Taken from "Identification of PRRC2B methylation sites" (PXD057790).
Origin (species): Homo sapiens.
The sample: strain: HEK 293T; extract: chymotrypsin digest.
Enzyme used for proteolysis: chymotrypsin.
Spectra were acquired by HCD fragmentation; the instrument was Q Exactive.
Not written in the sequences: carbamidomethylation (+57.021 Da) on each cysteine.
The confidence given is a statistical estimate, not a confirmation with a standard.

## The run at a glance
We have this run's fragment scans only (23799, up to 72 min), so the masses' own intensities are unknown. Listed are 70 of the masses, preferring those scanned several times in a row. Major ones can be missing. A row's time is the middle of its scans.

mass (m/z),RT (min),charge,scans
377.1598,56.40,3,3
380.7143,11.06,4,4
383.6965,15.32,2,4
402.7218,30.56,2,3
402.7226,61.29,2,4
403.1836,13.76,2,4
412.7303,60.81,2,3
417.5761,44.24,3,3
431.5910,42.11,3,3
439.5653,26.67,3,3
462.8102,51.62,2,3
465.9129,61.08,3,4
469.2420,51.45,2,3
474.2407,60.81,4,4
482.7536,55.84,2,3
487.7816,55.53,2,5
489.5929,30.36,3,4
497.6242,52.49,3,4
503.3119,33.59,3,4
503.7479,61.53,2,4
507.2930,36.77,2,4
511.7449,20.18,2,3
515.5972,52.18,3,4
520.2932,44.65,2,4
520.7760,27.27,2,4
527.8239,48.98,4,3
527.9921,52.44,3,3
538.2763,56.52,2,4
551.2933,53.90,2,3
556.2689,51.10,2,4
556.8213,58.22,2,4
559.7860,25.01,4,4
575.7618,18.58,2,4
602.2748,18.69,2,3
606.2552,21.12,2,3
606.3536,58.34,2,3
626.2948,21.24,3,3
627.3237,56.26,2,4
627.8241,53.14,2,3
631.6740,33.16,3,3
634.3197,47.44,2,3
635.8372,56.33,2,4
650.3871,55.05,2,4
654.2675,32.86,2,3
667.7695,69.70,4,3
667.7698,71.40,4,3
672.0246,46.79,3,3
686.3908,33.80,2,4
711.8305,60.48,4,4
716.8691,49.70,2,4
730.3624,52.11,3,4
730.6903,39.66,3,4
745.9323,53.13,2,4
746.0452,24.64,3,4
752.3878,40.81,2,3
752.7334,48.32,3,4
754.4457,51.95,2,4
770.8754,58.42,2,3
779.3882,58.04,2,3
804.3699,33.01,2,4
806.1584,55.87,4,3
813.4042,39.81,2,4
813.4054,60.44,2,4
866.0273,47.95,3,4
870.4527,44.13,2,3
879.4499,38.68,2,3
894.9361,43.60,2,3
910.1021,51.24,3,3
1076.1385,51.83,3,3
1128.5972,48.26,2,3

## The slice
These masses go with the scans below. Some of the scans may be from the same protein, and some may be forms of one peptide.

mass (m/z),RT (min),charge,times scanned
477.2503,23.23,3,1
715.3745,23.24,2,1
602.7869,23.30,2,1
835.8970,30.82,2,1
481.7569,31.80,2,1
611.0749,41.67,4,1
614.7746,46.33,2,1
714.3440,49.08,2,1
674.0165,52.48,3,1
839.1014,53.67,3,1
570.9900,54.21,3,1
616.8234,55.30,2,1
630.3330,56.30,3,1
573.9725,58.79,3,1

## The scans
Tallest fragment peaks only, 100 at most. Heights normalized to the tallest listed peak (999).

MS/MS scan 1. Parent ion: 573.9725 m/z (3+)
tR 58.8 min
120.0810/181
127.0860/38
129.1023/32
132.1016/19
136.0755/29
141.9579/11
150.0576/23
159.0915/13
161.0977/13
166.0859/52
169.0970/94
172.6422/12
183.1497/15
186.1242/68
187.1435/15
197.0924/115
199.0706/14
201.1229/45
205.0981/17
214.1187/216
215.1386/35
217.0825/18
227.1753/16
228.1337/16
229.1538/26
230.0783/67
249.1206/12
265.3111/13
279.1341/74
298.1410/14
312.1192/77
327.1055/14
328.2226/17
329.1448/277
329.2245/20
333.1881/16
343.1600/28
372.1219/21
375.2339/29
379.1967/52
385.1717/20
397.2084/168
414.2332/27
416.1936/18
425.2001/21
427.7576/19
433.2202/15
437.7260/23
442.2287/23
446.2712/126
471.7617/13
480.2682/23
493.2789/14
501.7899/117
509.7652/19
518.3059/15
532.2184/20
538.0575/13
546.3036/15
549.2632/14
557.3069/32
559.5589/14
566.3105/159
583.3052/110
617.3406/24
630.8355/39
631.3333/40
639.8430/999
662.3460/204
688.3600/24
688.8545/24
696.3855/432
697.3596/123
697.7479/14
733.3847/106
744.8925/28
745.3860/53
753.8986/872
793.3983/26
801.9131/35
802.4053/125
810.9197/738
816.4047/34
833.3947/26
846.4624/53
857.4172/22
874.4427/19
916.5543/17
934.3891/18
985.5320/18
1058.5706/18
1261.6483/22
Proposed peptide: VNDIFERIASEASRL
Posterior probability: 0.99
Also possible: none found
Source protein: Histone H2B type 1-L (H2BC13, Q99880) (or a close relative)
Identified fragments:
  120.0810 imm F
  132.1016 y1
  186.1242 a2
  197.0924 b2-NH3
  199.0706 int. SE-H2O
  214.1187 b2
  217.0825 int. SE
  230.0783 int. ND
  312.1192 b3-NH3
  329.1448 b3
  343.1600 int. NDI
  375.2339 y3
  414.2332 a4
  425.2001 b4-NH3
  433.2202 int. FER
  437.7260 b7++
  442.2287 b4
  446.2712 y4
  493.2789 y9-NH3++
  501.7899 y9++
  546.3036 int. IFER
  557.3069 y5-H2O
  566.3105 y10++
  630.8355 y11-H2O++
  631.3333 y11-NH3++
  639.8430 y11++
  662.3460 y6
  696.3855 y12++
  733.3847 y7
  744.8925 y13-H2O++
  745.3860 y13-NH3++
  753.8986 y13++
  801.9131 y14-H2O++
  802.4053 y14-NH3++
  810.9197 y14++
  846.4624 y8
  857.4172 b7-NH3
  874.4427 b7
  985.5320 y9-NH3
  1058.5706 b9
  1261.6483 y11-NH3

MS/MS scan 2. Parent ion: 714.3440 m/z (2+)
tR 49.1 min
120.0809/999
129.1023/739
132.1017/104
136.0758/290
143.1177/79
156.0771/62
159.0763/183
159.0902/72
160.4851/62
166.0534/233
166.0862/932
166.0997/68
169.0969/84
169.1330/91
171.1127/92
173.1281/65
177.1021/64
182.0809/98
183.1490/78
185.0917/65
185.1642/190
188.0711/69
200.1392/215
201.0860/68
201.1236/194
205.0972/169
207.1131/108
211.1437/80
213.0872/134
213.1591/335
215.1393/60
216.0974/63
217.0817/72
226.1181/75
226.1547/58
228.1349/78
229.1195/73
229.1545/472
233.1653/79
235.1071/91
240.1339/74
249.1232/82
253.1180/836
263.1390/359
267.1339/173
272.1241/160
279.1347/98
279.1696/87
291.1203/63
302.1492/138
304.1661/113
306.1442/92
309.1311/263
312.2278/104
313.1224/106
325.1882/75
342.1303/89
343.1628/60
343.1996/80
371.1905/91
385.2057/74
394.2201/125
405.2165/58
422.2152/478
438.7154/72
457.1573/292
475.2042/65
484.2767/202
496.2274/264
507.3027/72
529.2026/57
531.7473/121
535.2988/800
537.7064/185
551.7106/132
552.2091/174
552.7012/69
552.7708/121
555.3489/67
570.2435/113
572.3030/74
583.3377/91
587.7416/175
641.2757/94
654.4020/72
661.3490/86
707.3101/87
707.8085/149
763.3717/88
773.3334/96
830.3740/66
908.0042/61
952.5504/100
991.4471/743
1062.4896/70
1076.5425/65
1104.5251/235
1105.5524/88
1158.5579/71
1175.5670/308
Proposed peptide: GNHILPDEDLASF
Posterior probability: 0.99
Also possible: none found
Source protein: Constitutive coactivator of PPAR-gamma-like protein 1 (FAM120A, Q9NZB2)
Identified fragments:
  120.0809 imm F
  166.0862 y1
  235.1071 y2-H2O
  253.1180 y2
  291.1203 b3-H2O
  306.1442 y3-H2O
  309.1311 b3
  342.1303 int. PDE
  394.2201 a4
  422.2152 b4
  438.7154 b8++
  457.1573 int. PDED
  496.2274 b9++
  507.3027 a5
  535.2988 b5
  552.7708 b10++
  570.2435 int. PDEDL
  641.2757 int. PDEDLA
  991.4471 b9
  1076.5425 a10
  1104.5251 b10
  1175.5670 b11

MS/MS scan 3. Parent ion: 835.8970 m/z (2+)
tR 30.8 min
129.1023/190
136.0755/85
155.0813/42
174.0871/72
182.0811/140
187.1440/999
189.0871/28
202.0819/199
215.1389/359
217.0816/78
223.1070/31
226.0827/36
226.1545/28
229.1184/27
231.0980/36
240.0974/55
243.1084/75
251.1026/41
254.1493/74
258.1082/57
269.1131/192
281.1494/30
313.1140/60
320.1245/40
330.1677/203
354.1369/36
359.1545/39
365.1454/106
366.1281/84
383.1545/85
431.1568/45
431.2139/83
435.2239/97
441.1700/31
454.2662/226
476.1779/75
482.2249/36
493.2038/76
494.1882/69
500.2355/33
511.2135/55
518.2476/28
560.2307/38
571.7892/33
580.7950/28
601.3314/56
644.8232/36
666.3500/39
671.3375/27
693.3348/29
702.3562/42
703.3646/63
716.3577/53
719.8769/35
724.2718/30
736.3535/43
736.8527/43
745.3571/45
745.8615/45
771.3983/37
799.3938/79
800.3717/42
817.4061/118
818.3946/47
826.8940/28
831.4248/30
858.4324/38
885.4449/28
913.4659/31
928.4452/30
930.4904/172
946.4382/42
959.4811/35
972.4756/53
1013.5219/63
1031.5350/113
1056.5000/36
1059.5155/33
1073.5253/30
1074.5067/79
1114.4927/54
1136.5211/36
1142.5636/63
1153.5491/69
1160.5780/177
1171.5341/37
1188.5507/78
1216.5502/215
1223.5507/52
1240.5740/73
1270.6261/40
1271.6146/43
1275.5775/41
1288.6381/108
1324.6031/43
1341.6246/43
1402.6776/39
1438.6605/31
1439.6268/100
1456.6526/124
Proposed peptide: TLDTSGKNLTEQNSY
Posterior probability: 0.99
Also possible: none found
Source protein: Constitutive coactivator of PPAR-gamma-like protein 1 (FAM120A, Q9NZB2) (or a close relative)
Identified fragments:
  136.0755 imm Y
  174.0871 int. NS-CO
  182.0811 y1
  187.1440 a2
  189.0871 int. TS
  202.0819 int. NS
  215.1389 b2
  217.0816 int. DT
  229.1184 int. LD
  231.0980 int. TE
  240.0974 int. EQ-H2O
  243.1084 int. QN
  251.1026 y2-H2O
  258.1082 int. EQ
  269.1131 y2
  330.1677 b3
  359.1545 int. TEQ
  365.1454 y3-H2O
  366.1281 y3-NH3
  383.1545 y3
  431.2139 b4
  493.2038 y4-H2O
  494.1882 y4-NH3
  500.2355 b5-H2O
  511.2135 y4
  518.2476 b5
  571.7892 b11-H2O++
  580.7950 b11++
  644.8232 b12++
  693.3348 b13-NH3++
  703.3646 b7
  724.2718 y6-NH3
  736.3535 b14-H2O++
  736.8527 b14-NH3++
  745.3571 b14++
  745.8615 b14++ M+1
  799.3938 b8-H2O
  800.3717 b8-NH3
  817.4061 b8
  826.8940 precursor-H2O++
  913.4659 b9-NH3
  930.4904 b9
  1013.5219 b10-H2O
  1031.5350 b10
  1136.5211 y10-NH3
  1142.5636 b11-H2O
  1153.5491 y10
  1160.5780 b11
  1223.5507 y11-NH3
  1240.5740 y11
  1270.6261 b12-H2O
  1271.6146 b12-NH3
  1288.6381 b12
  1324.6031 y12-NH3
  1341.6246 y12
  1402.6776 b13
  1439.6268 y13-NH3
  1456.6526 y13

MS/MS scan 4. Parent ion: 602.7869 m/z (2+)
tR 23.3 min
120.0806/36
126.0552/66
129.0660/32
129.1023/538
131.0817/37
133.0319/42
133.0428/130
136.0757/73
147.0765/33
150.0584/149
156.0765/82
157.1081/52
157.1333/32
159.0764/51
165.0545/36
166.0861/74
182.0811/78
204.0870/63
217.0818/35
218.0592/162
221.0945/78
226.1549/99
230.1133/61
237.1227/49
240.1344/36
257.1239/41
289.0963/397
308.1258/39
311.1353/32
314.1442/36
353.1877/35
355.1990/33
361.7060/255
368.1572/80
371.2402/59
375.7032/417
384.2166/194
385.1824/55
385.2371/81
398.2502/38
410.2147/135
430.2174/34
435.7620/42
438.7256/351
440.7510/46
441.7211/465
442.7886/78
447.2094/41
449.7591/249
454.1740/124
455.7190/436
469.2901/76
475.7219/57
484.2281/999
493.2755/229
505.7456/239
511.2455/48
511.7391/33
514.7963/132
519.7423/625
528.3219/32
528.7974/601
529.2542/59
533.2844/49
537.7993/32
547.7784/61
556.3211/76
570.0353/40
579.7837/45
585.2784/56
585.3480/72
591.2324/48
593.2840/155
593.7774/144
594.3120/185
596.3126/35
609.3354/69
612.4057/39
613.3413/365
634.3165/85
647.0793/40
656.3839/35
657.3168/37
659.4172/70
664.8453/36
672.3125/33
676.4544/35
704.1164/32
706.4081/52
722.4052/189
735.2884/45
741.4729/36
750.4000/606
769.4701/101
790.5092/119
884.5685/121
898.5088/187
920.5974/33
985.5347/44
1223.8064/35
Proposed peptide: RVAAASGHCGAF isolated at M+1
Posterior probability: 0.99
Also possible: none found
Source protein: Constitutive coactivator of PPAR-gamma-like protein 1 (FAM120A, Q9NZB2)
Identified fragments:
  120.0806 imm F
  133.0428 imm C(cam)
  166.0861 y1
  230.1133 int. AAS
  237.1227 y2
  289.0963 int. CGA
  375.7032 b8++
  398.2502 b4
  447.2094 b9-NH3++
  454.1740 y4
  455.7190 b9++
  469.2901 b5
  484.2281 b10++
  519.7423 b11++
  528.3219 a6
  556.3211 b6
  585.3480 a7
  591.2324 y5
  593.2840 precursor-H2O++
  593.7774 precursor-NH3++
  596.3126 b7-NH3
  613.3413 b7
  722.4052 a8
  735.2884 y7
  750.4000 b8

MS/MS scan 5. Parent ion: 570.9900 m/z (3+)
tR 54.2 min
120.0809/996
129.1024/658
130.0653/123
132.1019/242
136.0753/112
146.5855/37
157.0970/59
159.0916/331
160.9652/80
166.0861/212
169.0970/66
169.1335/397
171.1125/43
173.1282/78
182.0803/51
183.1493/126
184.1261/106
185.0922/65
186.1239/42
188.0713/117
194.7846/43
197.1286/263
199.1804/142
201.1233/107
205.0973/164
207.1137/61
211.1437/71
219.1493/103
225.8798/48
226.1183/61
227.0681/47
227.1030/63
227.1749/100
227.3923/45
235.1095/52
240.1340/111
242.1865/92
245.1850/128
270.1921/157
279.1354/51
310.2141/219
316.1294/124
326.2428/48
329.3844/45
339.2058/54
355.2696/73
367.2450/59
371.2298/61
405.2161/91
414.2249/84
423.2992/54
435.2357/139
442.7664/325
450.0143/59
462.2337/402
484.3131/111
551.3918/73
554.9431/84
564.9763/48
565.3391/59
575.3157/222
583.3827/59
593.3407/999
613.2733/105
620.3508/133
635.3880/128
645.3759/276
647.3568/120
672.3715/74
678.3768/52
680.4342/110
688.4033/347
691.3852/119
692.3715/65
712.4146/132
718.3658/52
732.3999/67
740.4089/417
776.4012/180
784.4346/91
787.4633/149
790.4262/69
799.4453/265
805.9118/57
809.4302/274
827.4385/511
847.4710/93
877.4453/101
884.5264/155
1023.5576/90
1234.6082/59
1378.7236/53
Proposed peptide: RLPPEFSPVIIKEW
Posterior probability: 0.99
Also possible: none found
Source protein: Constitutive coactivator of PPAR-gamma-like protein 1 (FAM120A, Q9NZB2)
Identified fragments:
  120.0809 imm F
  157.0970 int. SP-CO
  159.0916 imm W
  169.1335 int. PV-CO
  183.1493 int. LP-CO
  184.1261 b3++
  185.0922 int. SP
  197.1286 int. PV
  199.1804 int. II-CO
  205.0973 y1
  207.1137 int. FS-CO
  211.1437 int. LP
  227.1030 int. PE
  227.1749 int. II
  235.1095 int. FS
  242.1865 int. IK
  270.1921 b2
  310.2141 int. PVI
  316.1294 y2-H2O
  326.2428 int. VII
  355.2696 int. IIK
  367.2450 b3
  371.2298 int. IKE
  405.2161 b7-H2O++
  414.2249 b7++
  423.2992 int. PVII
  442.7664 y7++
  462.2337 y3
  484.3131 int. IIKE
  551.3918 int. PVIIK
  575.3157 y4
  593.3407 b5
  680.4342 int. PVIIKE
  688.4033 y5
  712.4146 a6
  740.4089 b6
  787.4633 y6
  799.4453 a7
  809.4302 b7-H2O
  827.4385 b7
  884.5264 y7
  1023.5576 b9

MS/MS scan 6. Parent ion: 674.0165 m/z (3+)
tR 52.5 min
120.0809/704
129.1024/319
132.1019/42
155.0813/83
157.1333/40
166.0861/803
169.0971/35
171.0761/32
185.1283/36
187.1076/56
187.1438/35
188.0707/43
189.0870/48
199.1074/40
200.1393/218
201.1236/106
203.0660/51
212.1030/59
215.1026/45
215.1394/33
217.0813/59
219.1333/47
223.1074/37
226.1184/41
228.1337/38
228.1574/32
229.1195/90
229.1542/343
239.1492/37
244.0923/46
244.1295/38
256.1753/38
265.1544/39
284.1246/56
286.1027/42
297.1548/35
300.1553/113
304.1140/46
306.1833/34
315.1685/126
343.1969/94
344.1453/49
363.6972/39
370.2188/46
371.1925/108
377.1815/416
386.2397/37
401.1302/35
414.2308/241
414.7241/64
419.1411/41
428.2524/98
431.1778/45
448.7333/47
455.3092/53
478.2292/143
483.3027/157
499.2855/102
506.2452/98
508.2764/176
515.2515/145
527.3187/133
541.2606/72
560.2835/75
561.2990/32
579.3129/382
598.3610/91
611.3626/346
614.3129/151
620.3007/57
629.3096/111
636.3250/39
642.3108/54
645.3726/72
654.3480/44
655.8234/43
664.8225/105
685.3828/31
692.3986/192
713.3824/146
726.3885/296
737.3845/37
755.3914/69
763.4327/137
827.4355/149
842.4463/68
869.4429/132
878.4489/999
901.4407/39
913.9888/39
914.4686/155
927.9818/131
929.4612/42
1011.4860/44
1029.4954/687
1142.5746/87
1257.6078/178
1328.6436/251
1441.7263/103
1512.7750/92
Proposed peptide: VRNIQDTSDLDAIAKDVF
Posterior probability: 0.99
Also possible: none found
Source protein: Constitutive coactivator of PPAR-gamma-like protein 1 (FAM120A, Q9NZB2)
Identified fragments:
  120.0809 b2-NH3++
  157.1333 int. AI-CO
  166.0861 y1
  171.0761 int. TS-H2O
  185.1283 int. AI
  187.1076 int. DV-CO
  189.0870 int. TS
  200.1393 int. AK
  201.1236 int. DL-CO
  203.0660 int. SD
  215.1026 int. DV
  217.0813 int. DT
  228.1337 int. NI
  229.1195 int. DL
  239.1492 b2-NH3
  244.0923 int. QD
  244.1295 int. KD
  256.1753 b2
  265.1544 y2
  286.1027 int. DTS-H2O
  300.1553 int. LDA
  304.1140 int. DTS
  306.1833 b5++
  315.1685 int. AKD
  343.1969 int. KDV
  344.1453 int. DLD
  363.6972 b6++
  370.2188 b3
  371.1925 int. DAIA
  414.2308 int. AKDV
  419.1411 int. DTSD
  428.2524 int. IAKD
  431.1778 int. SDLD
  448.7333 b8-H2O++
  455.3092 a4
  483.3027 b4
  506.2452 b9-H2O++
  508.2764 y4
  515.2515 b9++
  561.2990 y5-H2O
  579.3129 y5
  611.3626 b5
  620.3007 b11-H2O++
  629.3096 b11++
  655.8234 b12-H2O++
  664.8225 b12++
  692.3986 y6
  726.3885 b6
  763.4327 y7
  827.4355 b7
  869.4429 b16-H2O++
  914.4686 b8
  927.9818 b17++
  1011.4860 b9-H2O
  1029.4954 b9
  1142.5746 b10
  1257.6078 b11
  1328.6436 b12
  1441.7263 b13
  1512.7750 b14
Likely co-fragmented peptide: ITPADSGLITPGGF/2 at m/z 673.35, with b2 215.1394, y2 223.1074, y4 377.1815, y5 478.2292, b7 642.3108, b8 755.3914

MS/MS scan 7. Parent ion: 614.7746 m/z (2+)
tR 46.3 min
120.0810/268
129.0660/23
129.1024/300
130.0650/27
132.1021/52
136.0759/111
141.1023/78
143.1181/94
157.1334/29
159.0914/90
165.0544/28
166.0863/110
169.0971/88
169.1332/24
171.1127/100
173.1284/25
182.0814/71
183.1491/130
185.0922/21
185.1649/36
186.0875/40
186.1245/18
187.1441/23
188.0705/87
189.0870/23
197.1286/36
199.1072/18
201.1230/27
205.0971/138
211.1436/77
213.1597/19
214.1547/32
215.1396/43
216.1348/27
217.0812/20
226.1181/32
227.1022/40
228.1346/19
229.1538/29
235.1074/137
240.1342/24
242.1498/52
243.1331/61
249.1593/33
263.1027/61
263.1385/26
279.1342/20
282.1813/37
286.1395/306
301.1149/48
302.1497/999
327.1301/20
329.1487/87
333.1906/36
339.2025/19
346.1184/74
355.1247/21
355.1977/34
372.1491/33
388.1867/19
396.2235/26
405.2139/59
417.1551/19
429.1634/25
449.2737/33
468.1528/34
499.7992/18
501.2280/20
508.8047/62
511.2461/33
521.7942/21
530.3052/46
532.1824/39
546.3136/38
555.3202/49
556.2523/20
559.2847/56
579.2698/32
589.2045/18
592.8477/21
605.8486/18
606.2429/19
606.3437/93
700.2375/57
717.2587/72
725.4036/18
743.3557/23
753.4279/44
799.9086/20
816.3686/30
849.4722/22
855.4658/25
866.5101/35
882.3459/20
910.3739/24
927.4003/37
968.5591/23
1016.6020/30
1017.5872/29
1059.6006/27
Proposed peptide: ANDACGQPIPW
Posterior probability: 0.99
Also possible: none found
Source protein: Constitutive coactivator of PPAR-gamma-like protein 1 (FAM120A, Q9NZB2)
Identified fragments:
  159.0914 imm W
  186.0875 b2
  205.0971 y1
  301.1149 b3
  302.1497 y2
  339.2025 int. QPI
  346.1184 int. CGQ
  355.1247 b4-NH3
  372.1491 b4
  396.2235 int. GQPI
  417.1551 int. ACGQ
  532.1824 b5
  589.2045 b6
  700.2375 b7-NH3
  717.2587 b7
  910.3739 b9-NH3
  927.4003 b9

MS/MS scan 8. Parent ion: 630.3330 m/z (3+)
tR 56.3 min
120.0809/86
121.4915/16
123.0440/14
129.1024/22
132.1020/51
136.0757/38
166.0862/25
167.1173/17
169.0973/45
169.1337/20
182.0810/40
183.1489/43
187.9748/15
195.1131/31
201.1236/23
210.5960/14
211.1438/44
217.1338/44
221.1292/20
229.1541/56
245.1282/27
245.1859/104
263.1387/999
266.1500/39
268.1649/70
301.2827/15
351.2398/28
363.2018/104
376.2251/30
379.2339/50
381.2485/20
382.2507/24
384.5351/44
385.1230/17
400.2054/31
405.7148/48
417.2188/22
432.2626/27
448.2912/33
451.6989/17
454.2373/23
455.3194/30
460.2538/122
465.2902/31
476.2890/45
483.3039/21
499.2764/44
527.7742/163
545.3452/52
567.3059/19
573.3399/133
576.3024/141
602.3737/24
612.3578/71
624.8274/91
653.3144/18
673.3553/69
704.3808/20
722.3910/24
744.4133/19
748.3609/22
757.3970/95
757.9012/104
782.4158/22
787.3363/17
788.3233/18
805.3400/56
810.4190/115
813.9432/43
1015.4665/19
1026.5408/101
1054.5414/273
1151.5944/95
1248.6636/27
Proposed peptide: SRQSHTLPFPPPPALPF
Posterior probability: 0.90
Also possible: none found
Source protein: Constitutive coactivator of PPAR-gamma-like protein 1 (FAM120A, Q9NZB2)
Identified fragments:
  120.0809 imm F
  166.0862 y1
  167.1173 int. PP-CO
  169.0973 int. PA
  183.1489 int. LP-CO
  195.1131 int. PP
  211.1438 int. LP
  245.1282 y2-H2O
  263.1387 y2
  266.1500 int. PPA
  363.2018 int. PPPA
  376.2251 y3
  379.2339 int. PPAL
  405.7148 b7++
  454.2373 b8++
  460.2538 int. PPPPA
  476.2890 int. PPPAL
  527.7742 b9++
  573.3399 int. PPPPAL
  576.3024 b10++
  624.8274 b11++
  673.3553 b12++
  757.3970 b14++
  757.9012 b14++ M+1
  810.4190 b7
  813.9432 b15++
  1026.5408 a9
  1054.5414 b9
  1151.5944 b10
  1248.6636 b11

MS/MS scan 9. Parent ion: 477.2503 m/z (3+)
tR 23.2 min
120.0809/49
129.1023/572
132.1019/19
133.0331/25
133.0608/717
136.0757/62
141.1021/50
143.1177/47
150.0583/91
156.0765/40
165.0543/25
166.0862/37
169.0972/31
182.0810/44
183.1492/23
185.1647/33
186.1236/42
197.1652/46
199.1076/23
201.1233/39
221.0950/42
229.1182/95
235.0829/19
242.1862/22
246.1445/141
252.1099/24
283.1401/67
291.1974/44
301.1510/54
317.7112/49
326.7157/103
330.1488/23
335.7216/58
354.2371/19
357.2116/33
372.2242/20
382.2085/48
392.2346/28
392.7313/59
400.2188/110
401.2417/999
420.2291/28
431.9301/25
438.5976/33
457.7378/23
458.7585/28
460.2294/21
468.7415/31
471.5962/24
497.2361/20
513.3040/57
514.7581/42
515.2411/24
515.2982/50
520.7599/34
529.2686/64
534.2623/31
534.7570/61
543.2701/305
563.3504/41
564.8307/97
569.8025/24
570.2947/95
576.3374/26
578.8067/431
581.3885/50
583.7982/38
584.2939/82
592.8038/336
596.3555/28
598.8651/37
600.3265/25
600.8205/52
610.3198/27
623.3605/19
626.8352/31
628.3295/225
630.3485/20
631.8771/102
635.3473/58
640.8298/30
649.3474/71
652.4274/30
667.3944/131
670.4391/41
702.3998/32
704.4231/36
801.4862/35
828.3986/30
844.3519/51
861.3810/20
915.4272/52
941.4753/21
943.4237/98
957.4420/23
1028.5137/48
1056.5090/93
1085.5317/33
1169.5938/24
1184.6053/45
Proposed peptide: KIDGSERQNGVLN
Posterior probability: 0.99
Also possible: none found
Identified fragments:
  133.0608 y1
  199.1076 b4-NH3++
  229.1182 y2-NH3
  242.1862 b2
  246.1445 y2
  357.2116 b3
  457.7378 b8++
  514.7581 b9++
  534.2623 b10-H2O++
  534.7570 b10-NH3++
  543.2701 b10++
  583.7982 b11-H2O++
  584.2939 b11-NH3++
  592.8038 b11++
  640.8298 b12-NH3++
  649.3474 b12++
  1028.5137 b9
  1056.5090 y10-NH3
  1085.5317 b10
  1184.6053 b11

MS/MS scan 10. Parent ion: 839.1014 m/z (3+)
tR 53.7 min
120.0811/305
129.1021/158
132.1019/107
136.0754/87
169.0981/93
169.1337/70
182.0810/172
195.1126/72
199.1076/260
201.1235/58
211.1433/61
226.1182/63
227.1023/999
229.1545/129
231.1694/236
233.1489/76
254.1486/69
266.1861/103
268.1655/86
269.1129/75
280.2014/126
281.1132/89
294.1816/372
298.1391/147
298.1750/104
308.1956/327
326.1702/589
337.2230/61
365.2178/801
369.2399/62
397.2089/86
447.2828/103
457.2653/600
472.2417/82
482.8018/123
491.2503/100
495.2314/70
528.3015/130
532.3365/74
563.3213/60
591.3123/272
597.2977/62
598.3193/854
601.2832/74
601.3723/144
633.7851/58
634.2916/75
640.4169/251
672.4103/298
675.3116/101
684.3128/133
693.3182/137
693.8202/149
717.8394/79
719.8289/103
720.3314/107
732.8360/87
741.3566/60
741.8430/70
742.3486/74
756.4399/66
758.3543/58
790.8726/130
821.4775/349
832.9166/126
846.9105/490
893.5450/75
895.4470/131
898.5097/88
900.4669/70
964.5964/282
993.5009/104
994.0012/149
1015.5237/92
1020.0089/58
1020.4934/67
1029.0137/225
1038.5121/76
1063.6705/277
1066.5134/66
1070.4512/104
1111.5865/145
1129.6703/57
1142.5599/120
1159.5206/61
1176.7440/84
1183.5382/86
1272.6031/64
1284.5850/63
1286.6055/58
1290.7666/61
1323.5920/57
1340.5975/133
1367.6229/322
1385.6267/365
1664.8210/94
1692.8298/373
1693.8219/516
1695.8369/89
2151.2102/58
Proposed peptide: SMPTRNHMDITTPPLPPVAPEVL isolated at M+2
Posterior probability: 0.99
Also possible: none found
Source protein: Constitutive coactivator of PPAR-gamma-like protein 1 (FAM120A, Q9NZB2)
Identified fragments:
  132.1019 y1
  231.1694 y2
  268.1655 int. PVA
  294.1816 int. PPV
  298.1391 int. APE
  308.1956 int. PPL
  326.1702 int. PEV
  365.2178 int. PPVA
  397.2089 int. TTPP
  457.2653 y4
  528.3015 y5
  591.3123 int. PPVAPE
  601.3723 int. PPLPPV
  633.7851 b11-H2O++
  634.2916 b11-H2O++ M+1
  684.3128 b12-H2O++
  693.3182 b12++
  693.8202 b12++ M+1
  732.8360 b13-H2O++
  741.8430 b13++
  742.3486 b13++ M+1
  821.4775 y8
  846.9105 b15++
  895.4470 b16++
  993.5009 b18++
  994.0012 b18++ M+1
  1020.0089 b19-H2O++
  1020.4934 b19-NH3++
  1029.0137 b19++
  1070.4512 b9
  1183.5382 b10
  1284.5850 b11
  1367.6229 b12-H2O
  1385.6267 b12
  1664.8210 a15
  1692.8298 b15
  1693.8219 b15 M+1

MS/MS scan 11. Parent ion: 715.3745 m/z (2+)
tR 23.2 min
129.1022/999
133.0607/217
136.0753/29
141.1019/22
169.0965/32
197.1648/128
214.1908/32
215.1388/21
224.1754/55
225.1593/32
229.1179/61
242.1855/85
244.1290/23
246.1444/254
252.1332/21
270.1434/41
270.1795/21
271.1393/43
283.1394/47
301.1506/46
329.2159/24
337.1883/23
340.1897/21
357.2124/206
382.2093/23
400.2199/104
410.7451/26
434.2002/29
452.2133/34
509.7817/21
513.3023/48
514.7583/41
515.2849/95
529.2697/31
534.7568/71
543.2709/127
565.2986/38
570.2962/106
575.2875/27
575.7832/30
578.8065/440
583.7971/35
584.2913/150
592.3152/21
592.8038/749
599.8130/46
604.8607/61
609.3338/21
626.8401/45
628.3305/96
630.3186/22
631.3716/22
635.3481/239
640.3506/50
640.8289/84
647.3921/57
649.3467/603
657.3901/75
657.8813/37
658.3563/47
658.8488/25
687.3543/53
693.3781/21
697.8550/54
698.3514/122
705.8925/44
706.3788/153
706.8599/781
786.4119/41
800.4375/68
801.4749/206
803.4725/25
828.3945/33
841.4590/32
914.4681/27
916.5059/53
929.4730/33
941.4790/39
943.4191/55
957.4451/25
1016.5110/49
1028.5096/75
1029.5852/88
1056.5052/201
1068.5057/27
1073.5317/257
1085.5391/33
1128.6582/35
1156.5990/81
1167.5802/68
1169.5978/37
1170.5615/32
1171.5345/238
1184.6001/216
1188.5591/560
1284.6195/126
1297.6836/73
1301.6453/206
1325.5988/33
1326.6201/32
Same neutral mass as scan 9, in a different charge state and at about the same time. The peaks in common include scan 9's b9++, b10, b10++, b11, b11++, b12++, y1 and y2.
Proposed peptide: KIDGSERQNGVLN
Posterior probability: 0.99
Also possible: none found
Identified fragments:
  133.0607 y1
  214.1908 a2
  224.1754 b2-H2O
  225.1593 b2-NH3
  229.1179 y2-NH3
  242.1855 b2
  246.1444 y2
  270.1795 int. GVL
  271.1393 int. NGV
  329.2159 a3
  340.1897 b3-NH3
  357.2124 b3
  514.7583 b9++
  534.7568 b10-NH3++
  543.2709 b10++
  583.7971 b11-H2O++
  584.2913 b11-NH3++
  592.8038 b11++
  640.8289 b12-NH3++
  649.3467 b12++
  706.8599 precursor-NH3++
  786.4119 b7
  800.4375 y7
  914.4681 b8
  929.4730 y8
  1016.5110 y9
  1028.5096 b9
  1056.5052 y10-NH3
  1068.5057 b10-NH3
  1073.5317 y10
  1085.5391 b10
  1156.5990 a11
  1167.5802 b11-NH3
  1171.5345 y11-NH3
  1184.6001 b11
  1188.5591 y11
  1284.6195 y12-NH3
  1297.6836 b12
  1301.6453 y12

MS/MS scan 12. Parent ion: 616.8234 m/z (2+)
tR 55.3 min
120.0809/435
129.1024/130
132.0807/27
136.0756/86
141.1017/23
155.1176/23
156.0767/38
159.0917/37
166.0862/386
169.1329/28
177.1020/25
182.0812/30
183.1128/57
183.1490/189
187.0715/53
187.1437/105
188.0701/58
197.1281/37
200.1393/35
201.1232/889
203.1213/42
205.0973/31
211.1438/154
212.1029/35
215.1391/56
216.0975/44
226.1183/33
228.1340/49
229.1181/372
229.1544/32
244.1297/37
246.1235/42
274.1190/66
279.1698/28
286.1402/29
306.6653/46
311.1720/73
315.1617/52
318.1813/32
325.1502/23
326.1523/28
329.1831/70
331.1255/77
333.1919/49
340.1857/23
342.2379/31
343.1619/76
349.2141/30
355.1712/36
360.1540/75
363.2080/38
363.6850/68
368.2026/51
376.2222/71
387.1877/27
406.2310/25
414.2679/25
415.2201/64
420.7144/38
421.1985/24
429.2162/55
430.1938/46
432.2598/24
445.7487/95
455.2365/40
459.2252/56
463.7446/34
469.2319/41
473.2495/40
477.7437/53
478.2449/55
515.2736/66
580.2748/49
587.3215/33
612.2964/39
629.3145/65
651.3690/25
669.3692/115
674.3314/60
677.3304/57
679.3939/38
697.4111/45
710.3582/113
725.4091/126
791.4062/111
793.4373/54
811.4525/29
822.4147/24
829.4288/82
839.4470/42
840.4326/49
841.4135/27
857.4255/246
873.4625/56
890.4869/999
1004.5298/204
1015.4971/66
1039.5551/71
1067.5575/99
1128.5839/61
Proposed peptide: DLNPNRFPIF
Posterior probability: 0.99
Also possible: none found
Source protein: Constitutive coactivator of PPAR-gamma-like protein 1 (FAM120A, Q9NZB2)
Identified fragments:
  120.0809 imm F
  166.0862 y1
  183.1490 int. PI-CO
  200.1393 int. LN-CO
  201.1232 a2
  211.1438 int. PI
  212.1029 int. NP
  228.1340 int. LN
  229.1181 b2
  279.1698 y2
  325.1502 b3-H2O
  343.1619 b3
  368.2026 int. PNR
  376.2222 y3
  429.2162 b7++
  445.7487 y7++
  469.2319 b8-NH3++
  477.7437 b8++
  478.2449 b8++ M+1
  515.2736 int. PNRF
  679.3939 y5
  710.3582 b6
  725.4091 int. PNRFPI
  793.4373 y6
  829.4288 a7
  857.4255 b7
  873.4625 y7-NH3
  890.4869 y7
  1004.5298 y8
  1067.5575 b9

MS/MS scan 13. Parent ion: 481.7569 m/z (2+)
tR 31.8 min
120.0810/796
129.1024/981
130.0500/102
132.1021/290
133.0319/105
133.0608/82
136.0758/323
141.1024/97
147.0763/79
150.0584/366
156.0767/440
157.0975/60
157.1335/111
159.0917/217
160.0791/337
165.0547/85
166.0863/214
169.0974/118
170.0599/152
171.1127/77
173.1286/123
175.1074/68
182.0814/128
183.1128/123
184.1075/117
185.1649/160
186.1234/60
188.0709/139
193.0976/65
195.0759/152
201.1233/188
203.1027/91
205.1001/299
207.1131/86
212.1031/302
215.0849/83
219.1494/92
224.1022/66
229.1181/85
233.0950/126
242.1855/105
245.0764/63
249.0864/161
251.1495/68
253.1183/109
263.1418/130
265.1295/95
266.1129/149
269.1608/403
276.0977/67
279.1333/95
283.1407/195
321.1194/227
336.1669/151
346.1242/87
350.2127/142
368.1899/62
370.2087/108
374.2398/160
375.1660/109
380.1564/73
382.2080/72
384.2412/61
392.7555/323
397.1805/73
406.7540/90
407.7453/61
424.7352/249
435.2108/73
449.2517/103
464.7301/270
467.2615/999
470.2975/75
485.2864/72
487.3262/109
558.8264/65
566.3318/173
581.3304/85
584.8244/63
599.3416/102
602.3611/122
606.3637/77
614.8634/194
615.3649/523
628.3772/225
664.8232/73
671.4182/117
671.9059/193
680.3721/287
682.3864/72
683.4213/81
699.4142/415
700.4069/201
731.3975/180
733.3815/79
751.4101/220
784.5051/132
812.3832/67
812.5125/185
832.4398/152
Proposed peptide: NPANVPTHL
Posterior probability: 0.99
Also possible: none found
Source protein: Constitutive coactivator of PPAR-gamma-like protein 1 (FAM120A, Q9NZB2) (or a close relative)
Identified fragments:
  132.1021 y1
  184.1075 a2
  195.0759 b2-NH3
  212.1031 b2
  251.1495 y2-H2O
  265.1295 b3-H2O
  266.1129 b3-NH3
  269.1608 y2
  283.1407 b3
  336.1669 int. PTH
  370.2087 y3
  380.1564 b4-NH3
  382.2080 int. PANV
  397.1805 b4
  424.7352 y8++
  449.2517 y4-H2O
  467.2615 y4
  566.3318 y5
  680.3721 y6
  751.4101 y7

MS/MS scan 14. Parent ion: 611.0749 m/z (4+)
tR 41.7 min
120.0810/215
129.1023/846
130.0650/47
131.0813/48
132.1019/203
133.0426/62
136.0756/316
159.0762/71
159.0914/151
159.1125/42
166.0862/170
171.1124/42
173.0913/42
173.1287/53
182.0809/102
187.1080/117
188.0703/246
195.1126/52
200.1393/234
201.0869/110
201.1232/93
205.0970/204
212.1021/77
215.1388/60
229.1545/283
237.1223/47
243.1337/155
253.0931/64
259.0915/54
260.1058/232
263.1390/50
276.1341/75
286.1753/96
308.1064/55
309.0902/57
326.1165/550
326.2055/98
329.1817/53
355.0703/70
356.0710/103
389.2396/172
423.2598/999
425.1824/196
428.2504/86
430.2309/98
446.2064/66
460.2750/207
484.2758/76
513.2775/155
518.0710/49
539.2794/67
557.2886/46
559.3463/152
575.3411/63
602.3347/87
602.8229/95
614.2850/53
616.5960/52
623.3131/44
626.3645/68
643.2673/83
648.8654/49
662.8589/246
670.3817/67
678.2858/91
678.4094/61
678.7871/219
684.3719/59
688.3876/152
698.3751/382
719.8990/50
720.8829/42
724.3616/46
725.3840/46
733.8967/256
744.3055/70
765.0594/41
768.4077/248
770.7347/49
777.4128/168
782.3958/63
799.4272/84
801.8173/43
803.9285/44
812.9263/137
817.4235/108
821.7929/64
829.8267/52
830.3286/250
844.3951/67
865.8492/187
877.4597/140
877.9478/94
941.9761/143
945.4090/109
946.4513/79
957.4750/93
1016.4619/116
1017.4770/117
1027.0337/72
Proposed peptide: KNQAAIQGRPPYAASAEEVAKEL
Posterior probability: 0.99
Also possible: none found
Source protein: Constitutive coactivator of PPAR-gamma-like protein 1 (FAM120A, Q9NZB2)
Identified fragments:
  132.1019 y1
  136.0756 imm Y
  243.1337 y2-H2O
  329.1817 int. AKE
  389.2396 y3
  428.2504 int. EVAK
  460.2750 y4
  484.2758 b9++
  513.2775 b5
  559.3463 y5
  626.3645 b6
  662.8589 b12++
  670.3817 y6-H2O
  688.3876 y6
  698.3751 b13++
  725.3840 b14-NH3++
  733.8967 b14++
  768.4077 b15-H2O++
  770.7347 b22+++
  777.4128 b15++
  799.4272 y7-H2O
  803.9285 b16-H2O++
  812.9263 b16++
  817.4235 y7
  877.4597 b17++
  941.9761 b18++
  957.4750 y9-H2O
  1027.0337 b20++

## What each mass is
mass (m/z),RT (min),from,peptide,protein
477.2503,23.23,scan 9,KIDGSERQNGVLN,-
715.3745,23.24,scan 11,KIDGSERQNGVLN,-
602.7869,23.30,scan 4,RVAAASGHCGAF isolated at M+1,FAM120A
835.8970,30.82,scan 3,TLDTSGKNLTEQNSY,FAM120A (or a close relative)
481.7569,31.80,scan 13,NPANVPTHL,FAM120A (or a close relative)
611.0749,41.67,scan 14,KNQAAIQGRPPYAASAEEVAKEL,FAM120A
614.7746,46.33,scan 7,ANDACGQPIPW,FAM120A
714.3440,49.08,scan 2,GNHILPDEDLASF,FAM120A
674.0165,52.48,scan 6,VRNIQDTSDLDAIAKDVF,FAM120A
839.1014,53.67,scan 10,SMPTRNHMDITTPPLPPVAPEVL isolated at M+2,FAM120A
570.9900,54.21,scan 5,RLPPEFSPVIIKEW,FAM120A
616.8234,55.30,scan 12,DLNPNRFPIF,FAM120A
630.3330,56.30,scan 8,SRQSHTLPFPPPPALPF,FAM120A
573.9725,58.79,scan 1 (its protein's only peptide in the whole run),VNDIFERIASEASRL,H2BC13 (or a close relative) (rests on one peptide)

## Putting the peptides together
- Scans 2, 3, 4, 5, 6, 7, 8, 10, 12, 13 and 14: 11 peptides of Constitutive coactivator of PPAR-gamma-like protein 1 (FAM120A, Q9NZB2). These scans cover residues 227-236, 241-253, 290-307, 404-418, 534-556, 632-645, 704-712, 783-793, 849-865, 911-922 and 1009-1031 of its 1118 residues. 2 of the peptides could also come from a close relative.